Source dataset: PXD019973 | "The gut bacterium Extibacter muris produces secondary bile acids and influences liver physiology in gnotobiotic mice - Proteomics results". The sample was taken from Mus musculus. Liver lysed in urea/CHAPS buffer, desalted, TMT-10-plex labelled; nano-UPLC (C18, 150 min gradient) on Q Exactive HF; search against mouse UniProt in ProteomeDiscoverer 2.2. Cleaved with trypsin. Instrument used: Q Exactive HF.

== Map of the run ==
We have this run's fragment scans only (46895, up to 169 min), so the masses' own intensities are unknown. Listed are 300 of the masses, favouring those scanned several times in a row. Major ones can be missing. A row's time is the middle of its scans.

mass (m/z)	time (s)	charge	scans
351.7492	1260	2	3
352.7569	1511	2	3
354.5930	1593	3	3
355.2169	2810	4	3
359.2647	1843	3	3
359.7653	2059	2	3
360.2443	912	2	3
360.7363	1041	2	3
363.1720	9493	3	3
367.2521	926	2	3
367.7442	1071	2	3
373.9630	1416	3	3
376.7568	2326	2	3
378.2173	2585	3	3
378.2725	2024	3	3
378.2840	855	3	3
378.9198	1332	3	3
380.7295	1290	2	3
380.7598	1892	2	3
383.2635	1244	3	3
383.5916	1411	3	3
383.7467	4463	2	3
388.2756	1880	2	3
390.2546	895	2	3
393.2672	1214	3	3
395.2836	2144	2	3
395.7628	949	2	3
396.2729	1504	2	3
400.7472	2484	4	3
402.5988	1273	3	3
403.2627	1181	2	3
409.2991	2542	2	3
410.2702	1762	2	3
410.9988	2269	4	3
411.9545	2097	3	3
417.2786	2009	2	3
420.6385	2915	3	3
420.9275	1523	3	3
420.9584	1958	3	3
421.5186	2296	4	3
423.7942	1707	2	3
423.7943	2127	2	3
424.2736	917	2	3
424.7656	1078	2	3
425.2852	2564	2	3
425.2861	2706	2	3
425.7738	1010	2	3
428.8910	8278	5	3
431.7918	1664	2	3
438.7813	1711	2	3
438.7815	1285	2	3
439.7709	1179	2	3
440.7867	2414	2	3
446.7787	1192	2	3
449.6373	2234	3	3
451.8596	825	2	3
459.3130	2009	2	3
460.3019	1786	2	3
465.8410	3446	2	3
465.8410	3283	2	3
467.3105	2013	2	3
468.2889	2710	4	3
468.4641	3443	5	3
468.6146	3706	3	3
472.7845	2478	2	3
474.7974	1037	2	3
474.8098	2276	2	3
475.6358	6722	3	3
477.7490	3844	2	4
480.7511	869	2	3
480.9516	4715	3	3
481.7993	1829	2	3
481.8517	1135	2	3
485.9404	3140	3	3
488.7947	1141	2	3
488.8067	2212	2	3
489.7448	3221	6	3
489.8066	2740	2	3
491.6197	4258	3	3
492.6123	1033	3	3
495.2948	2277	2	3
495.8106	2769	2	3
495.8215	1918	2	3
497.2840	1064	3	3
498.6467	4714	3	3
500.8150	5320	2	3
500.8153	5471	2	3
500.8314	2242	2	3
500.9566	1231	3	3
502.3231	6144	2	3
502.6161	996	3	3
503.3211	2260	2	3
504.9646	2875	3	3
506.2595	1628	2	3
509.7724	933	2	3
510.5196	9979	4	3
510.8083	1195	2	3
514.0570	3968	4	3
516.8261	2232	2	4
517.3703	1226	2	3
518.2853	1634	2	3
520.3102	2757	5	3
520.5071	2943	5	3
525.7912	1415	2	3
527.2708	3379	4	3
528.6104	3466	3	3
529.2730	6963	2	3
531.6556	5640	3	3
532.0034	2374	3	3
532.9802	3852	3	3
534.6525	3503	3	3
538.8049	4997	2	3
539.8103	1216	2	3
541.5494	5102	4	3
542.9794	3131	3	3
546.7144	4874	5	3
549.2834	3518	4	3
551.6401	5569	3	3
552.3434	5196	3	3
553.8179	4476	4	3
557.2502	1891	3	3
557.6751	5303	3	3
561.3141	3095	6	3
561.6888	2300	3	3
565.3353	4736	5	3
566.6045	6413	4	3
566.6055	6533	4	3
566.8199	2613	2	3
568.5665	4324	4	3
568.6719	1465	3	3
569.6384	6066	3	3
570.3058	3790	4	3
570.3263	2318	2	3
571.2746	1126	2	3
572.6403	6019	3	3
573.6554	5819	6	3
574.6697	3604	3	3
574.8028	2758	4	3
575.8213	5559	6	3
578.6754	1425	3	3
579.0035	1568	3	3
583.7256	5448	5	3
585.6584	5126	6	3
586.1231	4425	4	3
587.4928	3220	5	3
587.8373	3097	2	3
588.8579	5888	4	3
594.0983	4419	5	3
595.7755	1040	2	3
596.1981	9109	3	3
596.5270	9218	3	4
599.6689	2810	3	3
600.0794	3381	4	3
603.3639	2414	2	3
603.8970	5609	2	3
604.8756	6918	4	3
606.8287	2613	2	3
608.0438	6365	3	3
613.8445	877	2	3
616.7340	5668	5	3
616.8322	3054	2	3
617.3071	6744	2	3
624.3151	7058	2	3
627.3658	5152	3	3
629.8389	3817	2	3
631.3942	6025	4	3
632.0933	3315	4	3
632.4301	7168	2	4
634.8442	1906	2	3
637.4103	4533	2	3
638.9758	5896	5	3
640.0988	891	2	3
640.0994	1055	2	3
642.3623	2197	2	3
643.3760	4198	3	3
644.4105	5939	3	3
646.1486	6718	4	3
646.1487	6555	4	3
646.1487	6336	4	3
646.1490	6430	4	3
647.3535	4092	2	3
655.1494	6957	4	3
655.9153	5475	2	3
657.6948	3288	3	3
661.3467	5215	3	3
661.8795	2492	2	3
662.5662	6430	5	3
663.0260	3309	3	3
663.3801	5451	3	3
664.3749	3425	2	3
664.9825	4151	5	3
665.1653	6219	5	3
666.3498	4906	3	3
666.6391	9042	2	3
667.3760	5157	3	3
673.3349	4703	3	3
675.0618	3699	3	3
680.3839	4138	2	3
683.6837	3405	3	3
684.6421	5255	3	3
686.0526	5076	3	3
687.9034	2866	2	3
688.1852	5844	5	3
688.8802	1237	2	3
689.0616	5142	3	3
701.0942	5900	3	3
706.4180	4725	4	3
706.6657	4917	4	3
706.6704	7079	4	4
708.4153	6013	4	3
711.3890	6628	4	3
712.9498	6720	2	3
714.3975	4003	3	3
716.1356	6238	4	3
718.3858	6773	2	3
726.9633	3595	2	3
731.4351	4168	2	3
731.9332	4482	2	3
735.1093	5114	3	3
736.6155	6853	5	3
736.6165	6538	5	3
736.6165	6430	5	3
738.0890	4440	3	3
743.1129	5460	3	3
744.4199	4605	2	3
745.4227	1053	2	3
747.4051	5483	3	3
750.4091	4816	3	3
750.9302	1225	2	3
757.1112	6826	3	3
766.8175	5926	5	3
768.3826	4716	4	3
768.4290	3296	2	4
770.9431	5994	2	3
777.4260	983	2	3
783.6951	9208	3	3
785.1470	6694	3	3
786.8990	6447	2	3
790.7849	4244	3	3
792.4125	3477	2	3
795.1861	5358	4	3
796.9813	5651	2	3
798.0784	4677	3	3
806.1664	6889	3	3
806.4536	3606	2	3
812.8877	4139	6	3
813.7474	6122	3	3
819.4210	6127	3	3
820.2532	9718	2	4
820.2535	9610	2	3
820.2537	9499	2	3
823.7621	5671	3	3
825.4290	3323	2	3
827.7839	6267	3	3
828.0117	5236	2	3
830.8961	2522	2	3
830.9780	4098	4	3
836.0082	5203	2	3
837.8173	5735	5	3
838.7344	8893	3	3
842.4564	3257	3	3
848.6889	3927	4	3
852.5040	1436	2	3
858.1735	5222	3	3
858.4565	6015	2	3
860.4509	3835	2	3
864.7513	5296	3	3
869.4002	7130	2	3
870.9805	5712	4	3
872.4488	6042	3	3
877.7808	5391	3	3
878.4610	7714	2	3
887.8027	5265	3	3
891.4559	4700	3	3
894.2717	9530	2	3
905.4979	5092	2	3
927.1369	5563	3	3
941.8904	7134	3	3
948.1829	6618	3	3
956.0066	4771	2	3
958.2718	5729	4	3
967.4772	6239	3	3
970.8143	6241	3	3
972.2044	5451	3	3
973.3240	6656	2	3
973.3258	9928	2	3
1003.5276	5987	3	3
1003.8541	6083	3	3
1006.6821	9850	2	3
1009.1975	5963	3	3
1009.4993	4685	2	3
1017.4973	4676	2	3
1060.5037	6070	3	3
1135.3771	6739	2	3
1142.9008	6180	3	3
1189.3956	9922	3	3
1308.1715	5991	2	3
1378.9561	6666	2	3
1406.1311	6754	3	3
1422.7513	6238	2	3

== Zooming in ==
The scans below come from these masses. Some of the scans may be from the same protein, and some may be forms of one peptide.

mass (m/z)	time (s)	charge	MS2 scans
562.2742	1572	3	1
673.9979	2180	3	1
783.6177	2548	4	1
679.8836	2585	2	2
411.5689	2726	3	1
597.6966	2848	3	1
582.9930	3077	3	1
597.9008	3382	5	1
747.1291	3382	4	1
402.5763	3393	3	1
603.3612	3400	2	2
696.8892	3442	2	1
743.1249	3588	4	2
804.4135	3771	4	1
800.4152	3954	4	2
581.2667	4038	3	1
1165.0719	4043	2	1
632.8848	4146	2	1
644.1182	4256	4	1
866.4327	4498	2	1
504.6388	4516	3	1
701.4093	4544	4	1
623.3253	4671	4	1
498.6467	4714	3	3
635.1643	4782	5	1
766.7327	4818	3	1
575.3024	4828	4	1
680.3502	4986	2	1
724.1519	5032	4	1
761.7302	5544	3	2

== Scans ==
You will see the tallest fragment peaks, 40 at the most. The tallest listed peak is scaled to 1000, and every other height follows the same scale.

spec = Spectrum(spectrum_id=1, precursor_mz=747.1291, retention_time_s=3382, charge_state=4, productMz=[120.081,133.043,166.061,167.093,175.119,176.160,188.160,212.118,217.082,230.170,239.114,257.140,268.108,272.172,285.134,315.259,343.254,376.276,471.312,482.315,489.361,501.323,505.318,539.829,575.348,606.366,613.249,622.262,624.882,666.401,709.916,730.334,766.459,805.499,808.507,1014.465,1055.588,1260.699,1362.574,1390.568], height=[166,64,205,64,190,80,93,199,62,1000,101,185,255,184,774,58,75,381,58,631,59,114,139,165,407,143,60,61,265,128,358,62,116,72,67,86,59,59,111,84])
Possible identities:
- FHTVRDEEC(cam)SELSM(ox)VADK(tmt)TEK(tmt) (confidence 90%)
Identified fragments:
immonium F 120.081
immonium C(cam) 133.043
internal SE 217.082
whole tag 230.170
internal HT 239.114
a2+ 257.140
b2+ 285.134
y1+ 376.276
y4++ 482.315
y2+ 505.318
y5++ 539.829
y6++ 575.348
y3+ 606.366
b10-H2O++ 622.262
y7++ 624.882
b8+ 1014.465
a11+ 1362.574
b11+ 1390.568

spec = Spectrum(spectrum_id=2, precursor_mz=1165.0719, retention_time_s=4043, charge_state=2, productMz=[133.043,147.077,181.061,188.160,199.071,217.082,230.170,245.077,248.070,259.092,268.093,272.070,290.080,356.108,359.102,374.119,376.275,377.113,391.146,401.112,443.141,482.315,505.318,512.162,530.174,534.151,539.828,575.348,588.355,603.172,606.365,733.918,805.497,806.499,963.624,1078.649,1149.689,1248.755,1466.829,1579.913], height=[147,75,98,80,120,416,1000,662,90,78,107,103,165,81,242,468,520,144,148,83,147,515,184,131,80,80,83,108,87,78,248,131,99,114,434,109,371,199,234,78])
Relative to scan 1, this peptide measures about 656.36 Da lighter. Recurring here: scan 1's y1+, y2+ and y3+.
Possible identities:
- DEEC(cam)SELSMVADK(tmt)TEK(tmt) (confidence 99%)
Identified fragments:
immonium C(cam) 133.043
a2+ 217.082
whole tag 230.170
b2+ 245.077
internal C(cam)S 248.070
internal EE 259.092
internal EC(cam)-H2O 272.070
internal EC(cam) 290.080
b3-H2O+ 356.108
internal EC(cam)S-H2O 359.102
b3+ 374.119
y1+ 376.275
internal EC(cam)S 377.113
y2+ 505.318
b4+ 534.151
y3-H2O+ 588.355
b5-H2O+ 603.172
y3+ 606.365
y9++ 733.918
y4+ 963.624
y5+ 1078.649
y6+ 1149.689
y7+ 1248.755
y9+ 1466.829
y10+ 1579.913

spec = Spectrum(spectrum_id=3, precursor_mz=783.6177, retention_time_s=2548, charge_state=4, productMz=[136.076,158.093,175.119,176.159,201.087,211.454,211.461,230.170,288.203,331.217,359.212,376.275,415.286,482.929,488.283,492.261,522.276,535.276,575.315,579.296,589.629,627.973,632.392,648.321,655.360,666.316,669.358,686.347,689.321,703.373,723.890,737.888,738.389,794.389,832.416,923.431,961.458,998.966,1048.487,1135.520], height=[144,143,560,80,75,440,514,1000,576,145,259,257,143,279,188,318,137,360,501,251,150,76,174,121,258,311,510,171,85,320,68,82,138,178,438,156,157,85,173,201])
Possible identities:
- (tmt)-EYGSQEGK(tmt)HEYDDSSEEQSAEIR (confidence 99%)
Identified fragments:
immonium Y 136.076
y1-NH3+ 158.093
y1+ 175.119
internal AE 201.087
whole tag 230.170
y2+ 288.203
a1+ 331.217
b1+ 359.212
internal GK(tmt) 415.286
y4+ 488.283
b9+++ 492.261
b2+ 522.276
b10+++ 535.276
y5+ 575.315
b3+ 579.296
b11+++ 589.629
b12+++ 627.973
b4-H2O+ 648.321
b13+++ 666.316
b8++ 669.358
y6-NH3+ 686.347
y6+ 703.373
b9++ 737.888
b9++ iso1 738.389
b5+ 794.389
y7+ 832.416
b6+ 923.431
y8+ 961.458
b13++ 998.966
y9+ 1048.487
y10+ 1135.520

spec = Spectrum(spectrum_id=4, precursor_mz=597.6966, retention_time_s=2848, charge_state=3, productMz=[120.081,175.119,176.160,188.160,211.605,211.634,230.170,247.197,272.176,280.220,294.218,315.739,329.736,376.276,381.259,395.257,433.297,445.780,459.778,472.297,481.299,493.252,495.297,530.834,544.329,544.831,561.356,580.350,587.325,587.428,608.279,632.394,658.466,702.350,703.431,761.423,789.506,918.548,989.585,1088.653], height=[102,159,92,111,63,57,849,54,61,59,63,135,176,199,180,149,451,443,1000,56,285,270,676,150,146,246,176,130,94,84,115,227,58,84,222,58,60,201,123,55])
Possible identities:
- (tmt)-K(tmt)AMEAVAAQGK(tmt) (confidence 99%)
Identified fragments:
whole tag 230.170
b1++ 294.218
b2++ 329.736
y1+ 376.276
b3++ 395.257
y2+ 433.297
b4++ 459.778
b5++ 495.297
y3-NH3+ 544.329
b6++ 544.831
y3+ 561.356
b7++ 580.350
b1+ 587.428
y4+ 632.394
b2+ 658.466
y5+ 703.431
b3+ 789.506
b4+ 918.548
b5+ 989.585
b6+ 1088.653

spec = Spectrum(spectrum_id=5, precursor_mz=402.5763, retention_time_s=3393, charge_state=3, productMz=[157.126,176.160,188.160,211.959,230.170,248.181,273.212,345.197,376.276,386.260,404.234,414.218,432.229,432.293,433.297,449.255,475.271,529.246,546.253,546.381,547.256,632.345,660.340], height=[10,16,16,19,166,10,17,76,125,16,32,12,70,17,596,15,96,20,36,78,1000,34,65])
Possible identities:
- (tmt)-DSDILGK(tmt) (confidence 99%)
Identified fragments:
whole tag 230.170
b1+ 345.197
y1+ 376.276
a2+ 404.234
b2-H2O+ 414.218
b2+ 432.229
y2+ 433.297
b3-H2O+ 529.246
y3+ 546.381
b3+ 547.256
a4+ 632.345
b4+ 660.340

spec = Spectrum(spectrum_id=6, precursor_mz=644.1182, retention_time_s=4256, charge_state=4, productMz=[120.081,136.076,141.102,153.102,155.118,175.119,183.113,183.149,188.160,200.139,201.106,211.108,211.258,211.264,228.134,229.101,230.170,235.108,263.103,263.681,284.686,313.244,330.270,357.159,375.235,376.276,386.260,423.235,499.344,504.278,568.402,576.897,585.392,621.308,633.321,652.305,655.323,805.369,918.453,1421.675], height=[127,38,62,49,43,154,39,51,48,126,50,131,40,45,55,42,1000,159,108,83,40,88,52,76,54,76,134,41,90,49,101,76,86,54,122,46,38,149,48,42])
Possible identities:
- NLK(tmt)PIK(tmt)PMQFLGDEETVR (confidence 99%)
Identified fragments:
immonium F 120.081
y1+ 175.119
a2+ 200.139
b2-NH3+ 211.108
b2+ 228.134
whole tag 230.170
b3-NH3++ 284.686
internal PMQ 357.159
y3+ 375.235
y4+ 504.278
internal LK(tmt)P 568.402
b6++ 576.897
b3+ 585.392
y5+ 633.321
y7+ 805.369
y8+ 918.453
y12+ 1421.675

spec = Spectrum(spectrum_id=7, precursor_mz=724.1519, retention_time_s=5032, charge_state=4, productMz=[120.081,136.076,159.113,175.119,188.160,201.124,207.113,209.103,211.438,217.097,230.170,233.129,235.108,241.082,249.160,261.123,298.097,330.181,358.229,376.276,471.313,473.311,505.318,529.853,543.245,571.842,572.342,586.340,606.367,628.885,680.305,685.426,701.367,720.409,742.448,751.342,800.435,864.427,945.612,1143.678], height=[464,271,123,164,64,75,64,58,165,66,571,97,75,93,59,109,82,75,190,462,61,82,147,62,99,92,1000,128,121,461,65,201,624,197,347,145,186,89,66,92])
Possible identities:
- (tmt)-EK(tmt)VNVDIINFGEEEVNTEK(tmt) (confidence 90%)
Identified fragments:
immonium F 120.081
whole tag 230.170
y1+ 376.276
y2+ 505.318
b6++ 572.342
y3+ 606.367
b7++ 628.885
b8++ 685.426
y4+ 720.409
b9++ 742.448
b6+ 1143.678

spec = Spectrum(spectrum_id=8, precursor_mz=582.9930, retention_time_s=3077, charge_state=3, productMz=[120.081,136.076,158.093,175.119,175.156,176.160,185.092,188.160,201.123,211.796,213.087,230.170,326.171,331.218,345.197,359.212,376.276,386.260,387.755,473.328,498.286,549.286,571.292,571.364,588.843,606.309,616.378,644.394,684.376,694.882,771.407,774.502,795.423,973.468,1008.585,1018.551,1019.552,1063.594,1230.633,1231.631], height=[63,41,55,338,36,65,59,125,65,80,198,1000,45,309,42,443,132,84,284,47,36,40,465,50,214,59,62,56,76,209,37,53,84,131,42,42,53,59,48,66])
Possible identities:
- (tmt)-EPDLSSDIK(tmt)ER (confidence 99%)
Identified fragments:
y1-NH3+ 158.093
y1+ 175.119
internal PD-CO 185.092
internal LS 201.123
internal PD 213.087
whole tag 230.170
internal PDL 326.171
b1+ 359.212
y4++ 387.755
b3+ 571.292
y8++ 588.843
y3-NH3+ 644.394
b4+ 684.376
y10++ 694.882
b5+ 771.407
y4+ 774.502
b7+ 973.468
y7+ 1063.594

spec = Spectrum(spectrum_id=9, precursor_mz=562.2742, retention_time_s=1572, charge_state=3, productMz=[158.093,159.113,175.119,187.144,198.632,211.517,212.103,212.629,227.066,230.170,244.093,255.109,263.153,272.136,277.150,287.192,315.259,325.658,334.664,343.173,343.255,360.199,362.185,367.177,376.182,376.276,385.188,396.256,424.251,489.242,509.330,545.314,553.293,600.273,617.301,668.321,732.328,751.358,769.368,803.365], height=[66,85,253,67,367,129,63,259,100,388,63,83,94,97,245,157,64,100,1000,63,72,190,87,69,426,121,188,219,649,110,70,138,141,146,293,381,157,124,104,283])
Possible identities:
- (tmt)-GHEDTIADQEANR (confidence 99%)
Identified fragments:
y1-NH3+ 158.093
y1+ 175.119
b2++ 212.629
whole tag 230.170
internal DQ 244.093
y2-NH3+ 272.136
b3++ 277.150
b1+ 287.192
b4-H2O++ 325.658
b4++ 334.664
y3-NH3+ 343.173
y3+ 360.199
b5-H2O++ 376.182
b5++ 385.188
a2+ 396.256
b2+ 424.251
y4+ 489.242
b3+ 553.293
y5-NH3+ 600.273
y5+ 617.301
b4+ 668.321
y6+ 732.328
b5-H2O+ 751.358
b5+ 769.368
y7+ 803.365

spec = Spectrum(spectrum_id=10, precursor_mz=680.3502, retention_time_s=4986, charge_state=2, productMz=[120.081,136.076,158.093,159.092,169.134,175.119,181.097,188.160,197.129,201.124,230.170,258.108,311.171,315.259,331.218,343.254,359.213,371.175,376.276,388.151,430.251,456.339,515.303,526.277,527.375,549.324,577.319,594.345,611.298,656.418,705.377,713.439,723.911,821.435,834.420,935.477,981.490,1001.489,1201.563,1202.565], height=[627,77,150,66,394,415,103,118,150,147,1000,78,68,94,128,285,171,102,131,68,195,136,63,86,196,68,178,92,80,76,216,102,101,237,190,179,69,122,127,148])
Possible identities:
- (tmt)-EAFQEFFGR (confidence 99%)
Identified fragments:
immonium F 120.081
y1-NH3+ 158.093
y1+ 175.119
whole tag 230.170
a1+ 331.218
b1+ 359.213
b2+ 430.251
y4+ 526.277
a3+ 549.324
b3+ 577.319
b4+ 705.377
b5+ 834.420
b6+ 981.490
y8+ 1001.489

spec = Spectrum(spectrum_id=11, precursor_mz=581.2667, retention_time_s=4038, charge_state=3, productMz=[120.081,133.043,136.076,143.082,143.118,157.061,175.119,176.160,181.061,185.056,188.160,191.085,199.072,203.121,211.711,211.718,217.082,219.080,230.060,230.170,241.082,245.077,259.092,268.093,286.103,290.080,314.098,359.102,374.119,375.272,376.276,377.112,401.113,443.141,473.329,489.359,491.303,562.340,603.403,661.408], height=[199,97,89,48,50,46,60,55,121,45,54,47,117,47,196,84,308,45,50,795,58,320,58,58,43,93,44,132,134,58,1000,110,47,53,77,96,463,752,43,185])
Against scan 2, the neutral mass is about 587.35 Da lighter. Recurring here: scan 2's b2+, b3+ and y1+. Moved by the same mass: that scan's y5+ to 491.303 (y2+ here), y6+ to 562.340 (y3+ here), y7+ to 661.408 (y4+ here).
Possible identities:
- DEEC(cam)SELSMVADK(tmt) (confidence 99%)
Identified fragments:
immonium C(cam) 133.043
internal SM-CO 191.085
a2+ 217.082
internal SM 219.080
whole tag 230.170
internal EE-H2O 241.082
b2+ 245.077
internal EE 259.092
internal EC(cam) 290.080
internal EC(cam)S-H2O 359.102
b3+ 374.119
y1+ 376.276
internal EC(cam)S 377.112
y2+ 491.303
y3+ 562.340
y4+ 661.408

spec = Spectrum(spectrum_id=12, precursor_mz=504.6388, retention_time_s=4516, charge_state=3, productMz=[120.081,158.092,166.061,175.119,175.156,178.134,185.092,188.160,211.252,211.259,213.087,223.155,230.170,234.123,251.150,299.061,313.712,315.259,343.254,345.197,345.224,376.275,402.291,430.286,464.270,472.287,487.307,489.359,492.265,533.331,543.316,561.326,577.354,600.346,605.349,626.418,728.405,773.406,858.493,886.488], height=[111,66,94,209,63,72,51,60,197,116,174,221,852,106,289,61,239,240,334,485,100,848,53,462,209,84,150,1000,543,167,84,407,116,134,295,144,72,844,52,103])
Possible identities:
- (tmt)-ISMPDLHLK(tmt) (confidence 99%)
Identified fragments:
internal PD-CO 185.092
internal PD 213.087
internal LH-CO 223.155
whole tag 230.170
internal LH 251.150
y3++ 313.712
a1+ 315.259
b1+ 343.254
y1+ 376.275
a2+ 402.291
b2+ 430.286
y2+ 489.359
a3+ 533.331
b3-H2O+ 543.316
b3+ 561.326
y3+ 626.418
b5+ 773.406
a6+ 858.493
b6+ 886.488

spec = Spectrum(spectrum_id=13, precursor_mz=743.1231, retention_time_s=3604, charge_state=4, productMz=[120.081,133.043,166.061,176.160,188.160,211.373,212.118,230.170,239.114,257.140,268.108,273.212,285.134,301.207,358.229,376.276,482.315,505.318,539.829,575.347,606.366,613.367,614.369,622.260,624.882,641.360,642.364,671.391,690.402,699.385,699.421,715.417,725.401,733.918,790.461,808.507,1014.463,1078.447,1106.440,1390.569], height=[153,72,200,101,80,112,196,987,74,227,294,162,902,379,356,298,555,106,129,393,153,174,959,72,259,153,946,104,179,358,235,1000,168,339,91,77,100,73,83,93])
Compared with scan 1, this peptide measures about 16.02 Da lighter. Recurring here: that scan's b11+, y1+, y2+, y3+, y4++, y5++, y6++ and y7++.
Possible identities:
- FHTVRDEEC(cam)SELSMVADK(tmt)TEK(tmt) (confidence 99%)
Identified fragments:
immonium F 120.081
immonium C(cam) 133.043
whole tag 230.170
a2+ 257.140
b2+ 285.134
y1+ 376.276
y4++ 482.315
y2+ 505.318
y5++ 539.829
y6++ 575.347
y3+ 606.366
b10-H2O++ 622.260
y7++ 624.882
y8++ 690.402
y9-NH3++ 725.401
y9++ 733.918
y10++ 790.461
b8+ 1014.463
b11+ 1390.569

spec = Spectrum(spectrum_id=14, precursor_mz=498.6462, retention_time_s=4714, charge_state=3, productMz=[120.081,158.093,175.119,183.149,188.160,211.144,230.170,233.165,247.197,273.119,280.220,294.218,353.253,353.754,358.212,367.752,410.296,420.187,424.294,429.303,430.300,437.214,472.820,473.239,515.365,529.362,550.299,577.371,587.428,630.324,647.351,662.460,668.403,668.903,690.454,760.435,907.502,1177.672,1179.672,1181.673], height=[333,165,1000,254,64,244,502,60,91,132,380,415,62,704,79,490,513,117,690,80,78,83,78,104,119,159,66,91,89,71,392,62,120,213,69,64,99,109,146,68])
Possible identities:
- (tmt)-K(tmt)FLPLFDR (confidence 99%)
Identified fragments:
immonium F 120.081
y1-NH3+ 158.093
y1+ 175.119
internal LP-CO 183.149
internal LP 211.144
whole tag 230.170
y2-NH3+ 273.119
b1++ 294.218
internal FLP 358.212
b2++ 367.752
y3-NH3+ 420.187
b3++ 424.294
y3+ 437.214
b4++ 472.820
internal PLFD 473.239
b5++ 529.362
y4+ 550.299
b1+ 587.428
y5-NH3+ 630.324
y5+ 647.351
y6+ 760.435
y7+ 907.502

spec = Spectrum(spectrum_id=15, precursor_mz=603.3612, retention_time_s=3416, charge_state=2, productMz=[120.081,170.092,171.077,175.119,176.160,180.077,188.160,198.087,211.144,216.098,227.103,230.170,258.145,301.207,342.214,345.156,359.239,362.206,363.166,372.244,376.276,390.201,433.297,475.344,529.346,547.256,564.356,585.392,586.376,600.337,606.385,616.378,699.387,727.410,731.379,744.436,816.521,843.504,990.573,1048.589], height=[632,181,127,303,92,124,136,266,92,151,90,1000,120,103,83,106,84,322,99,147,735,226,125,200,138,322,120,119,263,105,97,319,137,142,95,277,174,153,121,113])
The same neutral mass as scan 5, in a different charge state and at about the same time. Shared peaks include scan 5's b3+, y1+ and y2+.
Possible identities:
- (tmt)-DSDILGK(tmt) (confidence 95%)
Identified fragments:
whole tag 230.170
y1+ 376.276
y2+ 433.297
y3-NH3+ 529.346
b3+ 547.256
y6-H2O+ 843.504

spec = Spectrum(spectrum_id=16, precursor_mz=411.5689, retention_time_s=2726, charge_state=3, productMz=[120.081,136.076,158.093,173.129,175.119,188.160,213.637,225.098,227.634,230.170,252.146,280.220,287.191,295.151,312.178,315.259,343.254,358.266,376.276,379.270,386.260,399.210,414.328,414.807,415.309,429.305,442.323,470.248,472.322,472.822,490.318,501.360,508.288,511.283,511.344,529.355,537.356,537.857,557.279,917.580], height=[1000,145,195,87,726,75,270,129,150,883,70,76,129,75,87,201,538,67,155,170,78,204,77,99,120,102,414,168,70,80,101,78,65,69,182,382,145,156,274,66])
Possible identities:
- (tmt)-LVSFSASHR (confidence 99%)
Identified fragments:
immonium F 120.081
y1-NH3+ 158.093
y1+ 175.119
internal SH 225.098
whole tag 230.170
y2-NH3+ 295.151
y2+ 312.178
a1+ 315.259
b1+ 343.254
y3+ 399.210
a2+ 414.328
b2+ 442.323
y4+ 470.248
a3+ 501.360
b3-H2O+ 511.344
b3+ 529.355
y5+ 557.279

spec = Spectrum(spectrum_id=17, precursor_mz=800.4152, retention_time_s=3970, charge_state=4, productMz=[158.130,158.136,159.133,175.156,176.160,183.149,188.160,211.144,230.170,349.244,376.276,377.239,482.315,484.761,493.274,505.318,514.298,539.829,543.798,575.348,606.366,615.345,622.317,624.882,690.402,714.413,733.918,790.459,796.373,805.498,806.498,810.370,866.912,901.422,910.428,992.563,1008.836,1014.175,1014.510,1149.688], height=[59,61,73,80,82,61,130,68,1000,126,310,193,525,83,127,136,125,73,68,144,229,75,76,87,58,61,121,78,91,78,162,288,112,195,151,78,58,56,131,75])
Relative to scan 13, the neutral mass is about 229.17 Da heavier. The peaks in common include scan 13's y3+, y4++, y5++, y6++, y7++, y8++, y9++ and y10++. Moved by the same mass: that scan's b2+ to 514.298.
Possible identities:
- (tmt)-FHTVRDEEC(cam)SELSMVADK(tmt)TEK(tmt) (confidence 99%)
Identified fragments:
whole tag 230.170
a1+ 349.244
y1+ 376.276
b1+ 377.239
y4++ 482.315
b6-NH3++ 484.761
b6++ 493.274
y2+ 505.318
b2+ 514.298
y5++ 539.829
y6++ 575.348
y3+ 606.366
b3+ 615.345
b8++ 622.317
y7++ 624.882
y8++ 690.402
b4+ 714.413
y9++ 733.918
y10++ 790.459
b11++ 810.370
b12++ 866.912
b13-H2O++ 901.422
b13++ 910.428
y6+ 1149.688

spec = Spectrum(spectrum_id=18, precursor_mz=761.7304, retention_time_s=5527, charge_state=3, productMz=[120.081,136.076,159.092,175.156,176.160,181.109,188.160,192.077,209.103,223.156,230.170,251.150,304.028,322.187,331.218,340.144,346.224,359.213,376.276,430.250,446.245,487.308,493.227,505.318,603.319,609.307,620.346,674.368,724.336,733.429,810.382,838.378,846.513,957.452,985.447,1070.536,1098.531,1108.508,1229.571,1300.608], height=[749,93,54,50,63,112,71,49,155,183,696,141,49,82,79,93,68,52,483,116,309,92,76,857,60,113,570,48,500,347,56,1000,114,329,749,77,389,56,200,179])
Possible identities:
- (tmt)-TDYDNFLMAHLIN(deam)EK(tmt) (confidence 99%)
Identified fragments:
immonium F 120.081
immonium Y 136.076
internal AH-CO 181.109
internal AH 209.103
internal HL-CO 223.156
whole tag 230.170
internal HL 251.150
internal AHL 322.187
b1+ 331.218
internal MAH 340.144
y1+ 376.276
b2+ 446.245
y2-H2O+ 487.308
y2+ 505.318
y3-NH3+ 603.319
b3+ 609.307
y3+ 620.346
b4+ 724.336
y4+ 733.429
a5+ 810.382
b5+ 838.378
y5+ 846.513
a6+ 957.452
b6+ 985.447
a7+ 1070.536
b7+ 1098.531
b8+ 1229.571
b9+ 1300.608

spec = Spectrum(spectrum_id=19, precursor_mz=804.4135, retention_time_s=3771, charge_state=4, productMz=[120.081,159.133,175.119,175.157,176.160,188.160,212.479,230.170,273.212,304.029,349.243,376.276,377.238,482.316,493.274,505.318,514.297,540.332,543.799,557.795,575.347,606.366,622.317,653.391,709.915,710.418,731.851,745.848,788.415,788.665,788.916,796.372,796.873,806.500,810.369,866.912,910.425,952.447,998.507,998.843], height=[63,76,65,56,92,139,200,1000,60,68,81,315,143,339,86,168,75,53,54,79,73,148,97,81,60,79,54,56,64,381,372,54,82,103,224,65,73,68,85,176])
Against scan 1, this peptide measures about 229.14 Da heavier. Shared peaks include that scan's y1+, y2+, y3+, y4++ and y6++.
Possible identities:
- (tmt)-FHTVRDEEC(cam)SELSM(ox)VADK(tmt)TEK(tmt) (confidence 99%)
Identified fragments:
immonium F 120.081
whole tag 230.170
a1+ 349.243
y1+ 376.276
b1+ 377.238
y4++ 482.316
b6++ 493.274
y2+ 505.318
b2+ 514.297
b7++ 557.795
y6++ 575.347
y3+ 606.366
b8++ 622.317
b10++ 745.848
parent-CH4SO++++ 788.415
b11++ 810.369
b12++ 866.912
b13++ 910.425

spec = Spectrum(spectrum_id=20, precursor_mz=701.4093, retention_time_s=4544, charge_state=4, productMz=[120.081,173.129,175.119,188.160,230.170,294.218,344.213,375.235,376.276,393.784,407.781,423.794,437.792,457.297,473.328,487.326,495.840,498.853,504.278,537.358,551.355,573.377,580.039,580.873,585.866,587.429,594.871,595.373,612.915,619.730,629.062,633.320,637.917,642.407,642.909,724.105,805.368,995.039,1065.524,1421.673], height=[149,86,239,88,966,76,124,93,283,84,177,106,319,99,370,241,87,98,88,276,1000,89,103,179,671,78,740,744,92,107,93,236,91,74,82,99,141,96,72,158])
Compared with scan 6, the neutral mass is about 229.16 Da heavier. Recurring here: that scan's y1+, y3+, y4+, y5+, y7+ and y12+. Moved by the same mass: scan 6's b2+ to 457.297.
Possible identities:
- (tmt)-NLK(tmt)PIK(tmt)PMQFLGDEETVR (confidence 99%)
Identified fragments:
immonium F 120.081
y1+ 175.119
whole tag 230.170
b1+ 344.213
y3+ 375.235
b3++ 407.781
b2+ 457.297
y4+ 504.278
b8+++ 537.358
b9+++ 580.039
b10+++ 629.062
y5+ 633.320
b13+++ 724.105
y7+ 805.368
y15++ 995.039
y9+ 1065.524
y12+ 1421.673

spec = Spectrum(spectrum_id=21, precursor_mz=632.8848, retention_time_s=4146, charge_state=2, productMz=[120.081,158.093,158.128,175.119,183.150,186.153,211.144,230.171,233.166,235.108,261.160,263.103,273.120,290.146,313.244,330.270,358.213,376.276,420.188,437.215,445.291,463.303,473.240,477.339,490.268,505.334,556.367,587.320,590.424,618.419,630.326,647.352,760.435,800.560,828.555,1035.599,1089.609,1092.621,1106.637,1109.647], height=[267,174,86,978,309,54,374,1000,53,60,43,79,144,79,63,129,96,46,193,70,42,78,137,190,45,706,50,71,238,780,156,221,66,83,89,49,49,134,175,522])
Possible identities:
- (tmt)-KFLPLFDR (confidence 35%)
- K(tmt)FLPLFDR (confidence 35%)
Identified fragments for the first candidate:
immonium F 120.081
y1-NH3+ 158.093
y1+ 175.119
internal LP-CO 183.150
internal LP 211.144
whole tag 230.171
internal FL-CO 233.166
internal FD-CO 235.108
internal FL 261.160
internal FD 263.103
y2-NH3+ 273.120
y2+ 290.146
a1+ 330.270
internal FLP 358.213
y3-NH3+ 420.188
y3+ 437.215
internal PLFD 473.240
a2+ 477.339
b2+ 505.334
a3+ 590.424
b3+ 618.419
y5-NH3+ 630.326
y5+ 647.352
y6+ 760.435
a5+ 800.560
b5+ 828.555

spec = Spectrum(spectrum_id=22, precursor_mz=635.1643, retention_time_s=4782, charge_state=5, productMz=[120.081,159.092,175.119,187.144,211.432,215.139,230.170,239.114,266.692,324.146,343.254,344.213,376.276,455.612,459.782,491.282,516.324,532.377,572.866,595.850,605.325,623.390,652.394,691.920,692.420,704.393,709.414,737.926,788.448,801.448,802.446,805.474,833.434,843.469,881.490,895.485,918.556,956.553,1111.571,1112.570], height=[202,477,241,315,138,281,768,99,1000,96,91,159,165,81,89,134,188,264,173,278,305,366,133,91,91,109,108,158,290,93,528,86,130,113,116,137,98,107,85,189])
Possible identities:
- (tmt)-NFNVEK(tmt)INGEWHTIILASDK(tmt)R (confidence 99%)
Identified fragments:
immonium F 120.081
immonium W 159.092
y1+ 175.119
internal TI-CO 187.144
internal TI 215.139
whole tag 230.170
internal HT 239.114
y2++ 266.692
internal WH 324.146
b1+ 344.213
y6++ 459.782
b2+ 491.282
y7++ 516.324
y2+ 532.377
y8++ 572.866
b6++ 595.850
b3+ 605.325
y9++ 623.390
b7++ 652.394
y10++ 691.920
y10++ iso1 692.420
b4+ 704.393
b8++ 709.414
b9++ 737.926
y5-NH3+ 788.448
b10++ 802.446
y5+ 805.474
b5+ 833.434
b11++ 895.485
y6+ 918.556

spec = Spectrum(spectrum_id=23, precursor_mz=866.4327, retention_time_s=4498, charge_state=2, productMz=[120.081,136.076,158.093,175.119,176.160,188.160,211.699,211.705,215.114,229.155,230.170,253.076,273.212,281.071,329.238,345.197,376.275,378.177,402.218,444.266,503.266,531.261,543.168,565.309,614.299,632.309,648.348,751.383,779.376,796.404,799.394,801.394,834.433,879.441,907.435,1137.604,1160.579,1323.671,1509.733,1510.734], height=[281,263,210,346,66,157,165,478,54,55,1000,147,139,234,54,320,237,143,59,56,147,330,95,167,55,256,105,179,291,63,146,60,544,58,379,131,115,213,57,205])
Possible identities:
- (tmt)-DGETFQLM(ox)GLYGR (confidence 99%)
Identified fragments:
immonium F 120.081
immonium Y 136.076
y1-NH3+ 158.093
y1+ 175.119
y2-NH3+ 215.114
whole tag 230.170
b1+ 345.197
y3-NH3+ 378.177
b2+ 402.218
a3+ 503.266
b3+ 531.261
y5+ 565.309
b4-H2O+ 614.299
b4+ 632.309
y6-CH4SO+ 648.348
a5+ 751.383
b5+ 779.376
parent-CH4SO++ 834.433
a6+ 879.441
b6+ 907.435
y10-CH4SO+ 1137.604
b9-CH4SO+ 1160.579
y12-CH4SO+ 1323.671

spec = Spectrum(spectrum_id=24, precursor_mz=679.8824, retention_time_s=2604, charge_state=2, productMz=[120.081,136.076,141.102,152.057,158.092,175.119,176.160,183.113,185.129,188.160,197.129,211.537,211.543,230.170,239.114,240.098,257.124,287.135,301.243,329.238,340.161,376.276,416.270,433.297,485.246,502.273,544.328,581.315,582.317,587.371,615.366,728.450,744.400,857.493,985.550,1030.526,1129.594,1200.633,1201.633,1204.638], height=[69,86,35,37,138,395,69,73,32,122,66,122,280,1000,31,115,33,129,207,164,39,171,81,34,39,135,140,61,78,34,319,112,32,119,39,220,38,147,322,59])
Possible identities:
- (tmt)-VSQALEQQAR (confidence 99%)
Identified fragments:
y1-NH3+ 158.092
y1+ 175.119
whole tag 230.170
internal SQA 287.135
a1+ 301.243
b1+ 329.238
b2+ 416.270
y4-NH3+ 485.246
y4+ 502.273
b3+ 544.328
a4+ 587.371
b4+ 615.366
b5+ 728.450
y6+ 744.400
b6+ 857.493
b7+ 985.550
y9+ 1030.526

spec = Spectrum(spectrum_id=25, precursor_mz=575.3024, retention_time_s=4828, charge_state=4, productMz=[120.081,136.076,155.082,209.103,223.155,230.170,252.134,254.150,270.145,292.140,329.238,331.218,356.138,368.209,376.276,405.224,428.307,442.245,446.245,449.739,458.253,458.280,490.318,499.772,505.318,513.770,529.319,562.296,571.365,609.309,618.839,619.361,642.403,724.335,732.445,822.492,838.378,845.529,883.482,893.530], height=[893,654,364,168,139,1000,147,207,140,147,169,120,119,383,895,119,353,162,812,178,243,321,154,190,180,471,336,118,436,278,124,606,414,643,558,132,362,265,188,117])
Relative to scan 18, this peptide measures about 15.01 Da heavier. Shared peaks include scan 18's b1+, b2+, b3+, b4+, b5+, y1+ and y2+.
Possible identities:
- (tmt)-TDYDNFLM(ox)AHLINEK(tmt) (confidence 99%)
Identified fragments:
immonium F 120.081
immonium Y 136.076
internal AH 209.103
whole tag 230.170
b1+ 331.218
internal M(ox)AH 356.138
y1+ 376.276
b2+ 446.245
y2+ 505.318
b3+ 609.309
y3+ 619.361
b4+ 724.335
y4+ 732.445
b5+ 838.378
y5+ 845.529

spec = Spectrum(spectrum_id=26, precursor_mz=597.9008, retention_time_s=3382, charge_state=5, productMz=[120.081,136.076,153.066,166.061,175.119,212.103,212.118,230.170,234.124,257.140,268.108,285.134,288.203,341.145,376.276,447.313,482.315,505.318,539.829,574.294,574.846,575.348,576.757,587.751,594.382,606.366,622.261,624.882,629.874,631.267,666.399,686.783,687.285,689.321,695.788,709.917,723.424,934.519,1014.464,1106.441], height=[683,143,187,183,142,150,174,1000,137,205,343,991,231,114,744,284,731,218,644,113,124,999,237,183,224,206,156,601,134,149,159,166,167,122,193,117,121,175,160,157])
The same neutral mass as scan 1, at another charge and at about the same time. Recurring here: scan 1's b8+, y1+, y2+, y3+, y4++, y5++, y6++ and y7++.
Possible identities:
- FHTVRDEEC(cam)SELSM(ox)VADK(tmt)TEK(tmt) (confidence 99%)
Identified fragments:
immonium F 120.081
whole tag 230.170
b4-H2O++ 234.124
a2+ 257.140
b2+ 285.134
y1+ 376.276
y4++ 482.315
y2+ 505.318
y5++ 539.829
y6++ 575.348
b9++ 587.751
y3+ 606.366
b10-H2O++ 622.261
y7++ 624.882
b10++ 631.267
b11-H2O++ 686.783
b11-H2O++ iso1 687.285
b11++ 695.788
b8+ 1014.464

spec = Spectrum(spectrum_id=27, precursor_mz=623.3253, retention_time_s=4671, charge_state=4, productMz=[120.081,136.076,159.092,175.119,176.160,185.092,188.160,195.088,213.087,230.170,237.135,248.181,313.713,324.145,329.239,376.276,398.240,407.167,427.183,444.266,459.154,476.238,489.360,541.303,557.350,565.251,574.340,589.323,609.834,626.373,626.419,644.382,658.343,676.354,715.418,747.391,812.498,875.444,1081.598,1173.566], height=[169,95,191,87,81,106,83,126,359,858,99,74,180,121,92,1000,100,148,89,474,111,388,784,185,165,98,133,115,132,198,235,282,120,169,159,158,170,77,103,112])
Possible identities:
- (tmt)-VDISAPDMDVHGPDWHLK(tmt) (confidence 95%)
- (tmt)-MDISAPDVDVHGPDWHLK(tmt) (confidence 5%)
Identified fragments for the first candidate:
immonium W 159.092
internal PD-CO 185.092
internal HG 195.088
internal PD 213.087
whole tag 230.170
internal VH 237.135
y3++ 313.713
internal WH 324.145
b1+ 329.239
y1+ 376.276
y4-NH3++ 398.240
internal HGPD 407.167
b2+ 444.266
internal PDMD 459.154
y2+ 489.360
y7++ 541.303
b3+ 557.350
y8++ 609.834
b4-H2O+ 626.373
y3+ 626.419
b4+ 644.382
b5+ 715.418
y4+ 812.498
y7+ 1081.598
b9+ 1173.566

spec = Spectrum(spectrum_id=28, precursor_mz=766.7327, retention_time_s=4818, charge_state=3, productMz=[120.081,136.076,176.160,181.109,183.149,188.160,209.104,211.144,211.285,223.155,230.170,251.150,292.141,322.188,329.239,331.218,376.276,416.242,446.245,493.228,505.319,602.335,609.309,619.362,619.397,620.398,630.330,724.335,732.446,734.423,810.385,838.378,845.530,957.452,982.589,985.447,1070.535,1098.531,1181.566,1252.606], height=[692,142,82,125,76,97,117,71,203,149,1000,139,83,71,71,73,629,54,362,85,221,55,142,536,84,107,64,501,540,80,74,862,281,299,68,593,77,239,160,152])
The same neutral mass as scan 25, in a different charge state and at about the same time. Recurring here: that scan's b3+, b4+, b5+, y1+, y2+, y3+, y4+ and y5+.
Possible identities:
- (tmt)-TDYDNFLM(ox)AHLINEK(tmt) (confidence 99%)
Identified fragments:
immonium F 120.081
immonium Y 136.076
internal AH-CO 181.109
internal AH 209.104
internal HL-CO 223.155
whole tag 230.170
internal HL 251.150
internal AHL 322.188
b1+ 331.218
y1+ 376.276
b2+ 446.245
y2+ 505.319
y3-NH3+ 602.335
b3+ 609.309
y3+ 619.362
b4+ 724.335
y4+ 732.446
a5+ 810.385
b5+ 838.378
y5+ 845.530
a6+ 957.452
y6+ 982.589
b6+ 985.447
a7+ 1070.535
b7+ 1098.531
b8-CH4SO+ 1181.566
b9-CH4SO+ 1252.606

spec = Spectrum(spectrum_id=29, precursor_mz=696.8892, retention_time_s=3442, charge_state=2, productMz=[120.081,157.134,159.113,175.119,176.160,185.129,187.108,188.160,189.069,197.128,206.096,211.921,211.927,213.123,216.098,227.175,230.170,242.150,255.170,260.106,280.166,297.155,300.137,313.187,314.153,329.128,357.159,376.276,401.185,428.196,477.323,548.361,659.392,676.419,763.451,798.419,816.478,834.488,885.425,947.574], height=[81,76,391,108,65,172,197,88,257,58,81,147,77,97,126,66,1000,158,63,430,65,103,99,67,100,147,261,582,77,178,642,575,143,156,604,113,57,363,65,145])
Possible identities:
- SVMGALASQATK(tmt) (confidence 99%)
Identified fragments:
internal AL-CO 157.134
a2+ 159.113
internal AL 185.129
b2+ 187.108
internal MG 189.069
internal SQ 216.098
whole tag 230.170
internal GAL 242.150
internal MGA 260.106
b3-H2O+ 300.137
internal GALA 313.187
b4-H2O+ 357.159
y1+ 376.276
b5-H2O+ 428.196
y2+ 477.323
y3+ 548.361
y4-NH3+ 659.392
y4+ 676.419
y5+ 763.451
y6-H2O+ 816.478
y6+ 834.488
y7+ 947.574

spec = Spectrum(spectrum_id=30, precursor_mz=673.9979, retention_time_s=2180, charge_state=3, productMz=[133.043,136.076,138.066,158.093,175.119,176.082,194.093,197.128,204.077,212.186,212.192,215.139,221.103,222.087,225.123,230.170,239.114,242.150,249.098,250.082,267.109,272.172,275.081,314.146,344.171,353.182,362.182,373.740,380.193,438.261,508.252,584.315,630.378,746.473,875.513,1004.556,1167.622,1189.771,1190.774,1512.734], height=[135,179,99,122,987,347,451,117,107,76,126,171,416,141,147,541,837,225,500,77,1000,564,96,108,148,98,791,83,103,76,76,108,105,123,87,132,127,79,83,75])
Possible identities:
- HELQANC(cam)YEEVK(tmt)DR (confidence 99%)
Identified fragments:
immonium C(cam) 133.043
immonium Y 136.076
y1-NH3+ 158.093
y1+ 175.119
whole tag 230.170
a2+ 239.114
internal LQ 242.150
b2-H2O+ 249.098
b2+ 267.109
internal NC(cam) 275.081
internal QAN 314.146
b3-H2O+ 362.182
y4++ 373.740
b3+ 380.193
y5++ 438.261
b4+ 508.252
y7++ 584.315
y3-NH3+ 630.378
y4+ 746.473
y5+ 875.513
y6+ 1004.556
y7+ 1167.622
y10+ 1512.734

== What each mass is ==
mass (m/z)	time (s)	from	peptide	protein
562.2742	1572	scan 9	(tmt)-GHEDTIADQEANR	Saa1
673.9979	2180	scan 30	HELQANC(cam)YEEVK(tmt)DR	Cfl1
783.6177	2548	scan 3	(tmt)-EYGSQEGK(tmt)HEYDDSSEEQSAEIR	a variant or close relative of Rbm10
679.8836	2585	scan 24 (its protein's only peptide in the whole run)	(tmt)-VSQALEQQAR	Bst2 (rests on one peptide)
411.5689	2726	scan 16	(tmt)-LVSFSASHR	Pts
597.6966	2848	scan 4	(tmt)-K(tmt)AMEAVAAQGK(tmt)	Pgam1 (or a close relative)
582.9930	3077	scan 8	(tmt)-EPDLSSDIK(tmt)ER	Mup11 (or a close relative)
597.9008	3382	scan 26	FHTVRDEEC(cam)SELSM(ox)VADK(tmt)TEK(tmt)	Mup11 (or a close relative)
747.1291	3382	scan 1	FHTVRDEEC(cam)SELSM(ox)VADK(tmt)TEK(tmt)	Mup11 (or a close relative)
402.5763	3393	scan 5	(tmt)-DSDILGK(tmt)	Hspe1
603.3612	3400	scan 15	(tmt)-DSDILGK(tmt)	Hspe1
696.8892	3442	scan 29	SVMGALASQATK(tmt)	Psmd4
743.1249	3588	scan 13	FHTVRDEEC(cam)SELSMVADK(tmt)TEK(tmt)	Mup11 (or a close relative)
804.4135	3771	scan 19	(tmt)-FHTVRDEEC(cam)SELSM(ox)VADK(tmt)TEK(tmt)	Mup11 (or a close relative)
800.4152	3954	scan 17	(tmt)-FHTVRDEEC(cam)SELSMVADK(tmt)TEK(tmt)	Mup11 (or a close relative)
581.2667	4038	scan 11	DEEC(cam)SELSMVADK(tmt)	Mup11 (or a close relative)
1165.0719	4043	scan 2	DEEC(cam)SELSMVADK(tmt)TEK(tmt)	Mup11 (or a close relative)
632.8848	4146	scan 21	(tmt)-KFLPLFDR (only a guess)	Hspe1, if the peptide is right
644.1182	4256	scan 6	NLK(tmt)PIK(tmt)PMQFLGDEETVR	Pgam1
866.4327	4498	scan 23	(tmt)-DGETFQLM(ox)GLYGR	Mup11 (or a close relative)
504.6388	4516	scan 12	(tmt)-ISMPDLHLK(tmt)	Ahnak
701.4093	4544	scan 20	(tmt)-NLK(tmt)PIK(tmt)PMQFLGDEETVR	Pgam1
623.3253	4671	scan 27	(tmt)-VDISAPDMDVHGPDWHLK(tmt)	Ahnak
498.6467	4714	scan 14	(tmt)-K(tmt)FLPLFDR	Hspe1
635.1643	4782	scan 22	(tmt)-NFNVEK(tmt)INGEWHTIILASDK(tmt)R	Mup11 (or a close relative)
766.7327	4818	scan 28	(tmt)-TDYDNFLM(ox)AHLINEK(tmt)	Mup11 (or a close relative)
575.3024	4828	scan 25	(tmt)-TDYDNFLM(ox)AHLINEK(tmt)	Mup11 (or a close relative)
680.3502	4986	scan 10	(tmt)-EAFQEFFGR	Saa1
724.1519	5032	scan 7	(tmt)-EK(tmt)VNVDIINFGEEEVNTEK(tmt)	Psmd4
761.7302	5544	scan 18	(tmt)-TDYDNFLMAHLIN(deam)EK(tmt)	Mup11 (or a close relative)

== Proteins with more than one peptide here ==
- Scans 1, 2, 8, 11, 13, 17, 18, 19, 22, 23, 25, 26 and 28: 7 peptides of Major urinary protein 11 (Mup11, P04938). These scans cover residues 28-48, 75-95 and 114-152 of its 181 residues. Each could also come from a close relative.
- Scans 4, 6 and 20: 2 peptides of Phosphoglycerate mutase 1 (Pgam1, Q9DBJ1). These scans cover residues 223-251 of its 254 residues. 1 of the peptides could also come from a close relative.
- Scans 5, 14 and 15: 2 peptides of 10 kDa heat shock protein, mitochondrial (Hspe1, Q64433). These scans cover residues 8-15 and 93-99 of its 102 residues. Scan 21 may belong here too.
- Scans 7 and 29: 2 peptides of 26S proteasome non-ATPase regulatory subunit 4 (Psmd4, O35226). These scans cover residues 134-152 and 353-364 of its 376 residues.
- Scans 9 and 10: 2 peptides of Serum amyloid A-1 protein (Saa1, P05366). These scans cover residues 81-102 of its 122 residues.
- Scans 12 and 27: 2 peptides of AHNAK nucleoprotein (Ahnak, E9Q616). These scans cover residues 1320-1328 and 4076-4093 of its 5656 residues.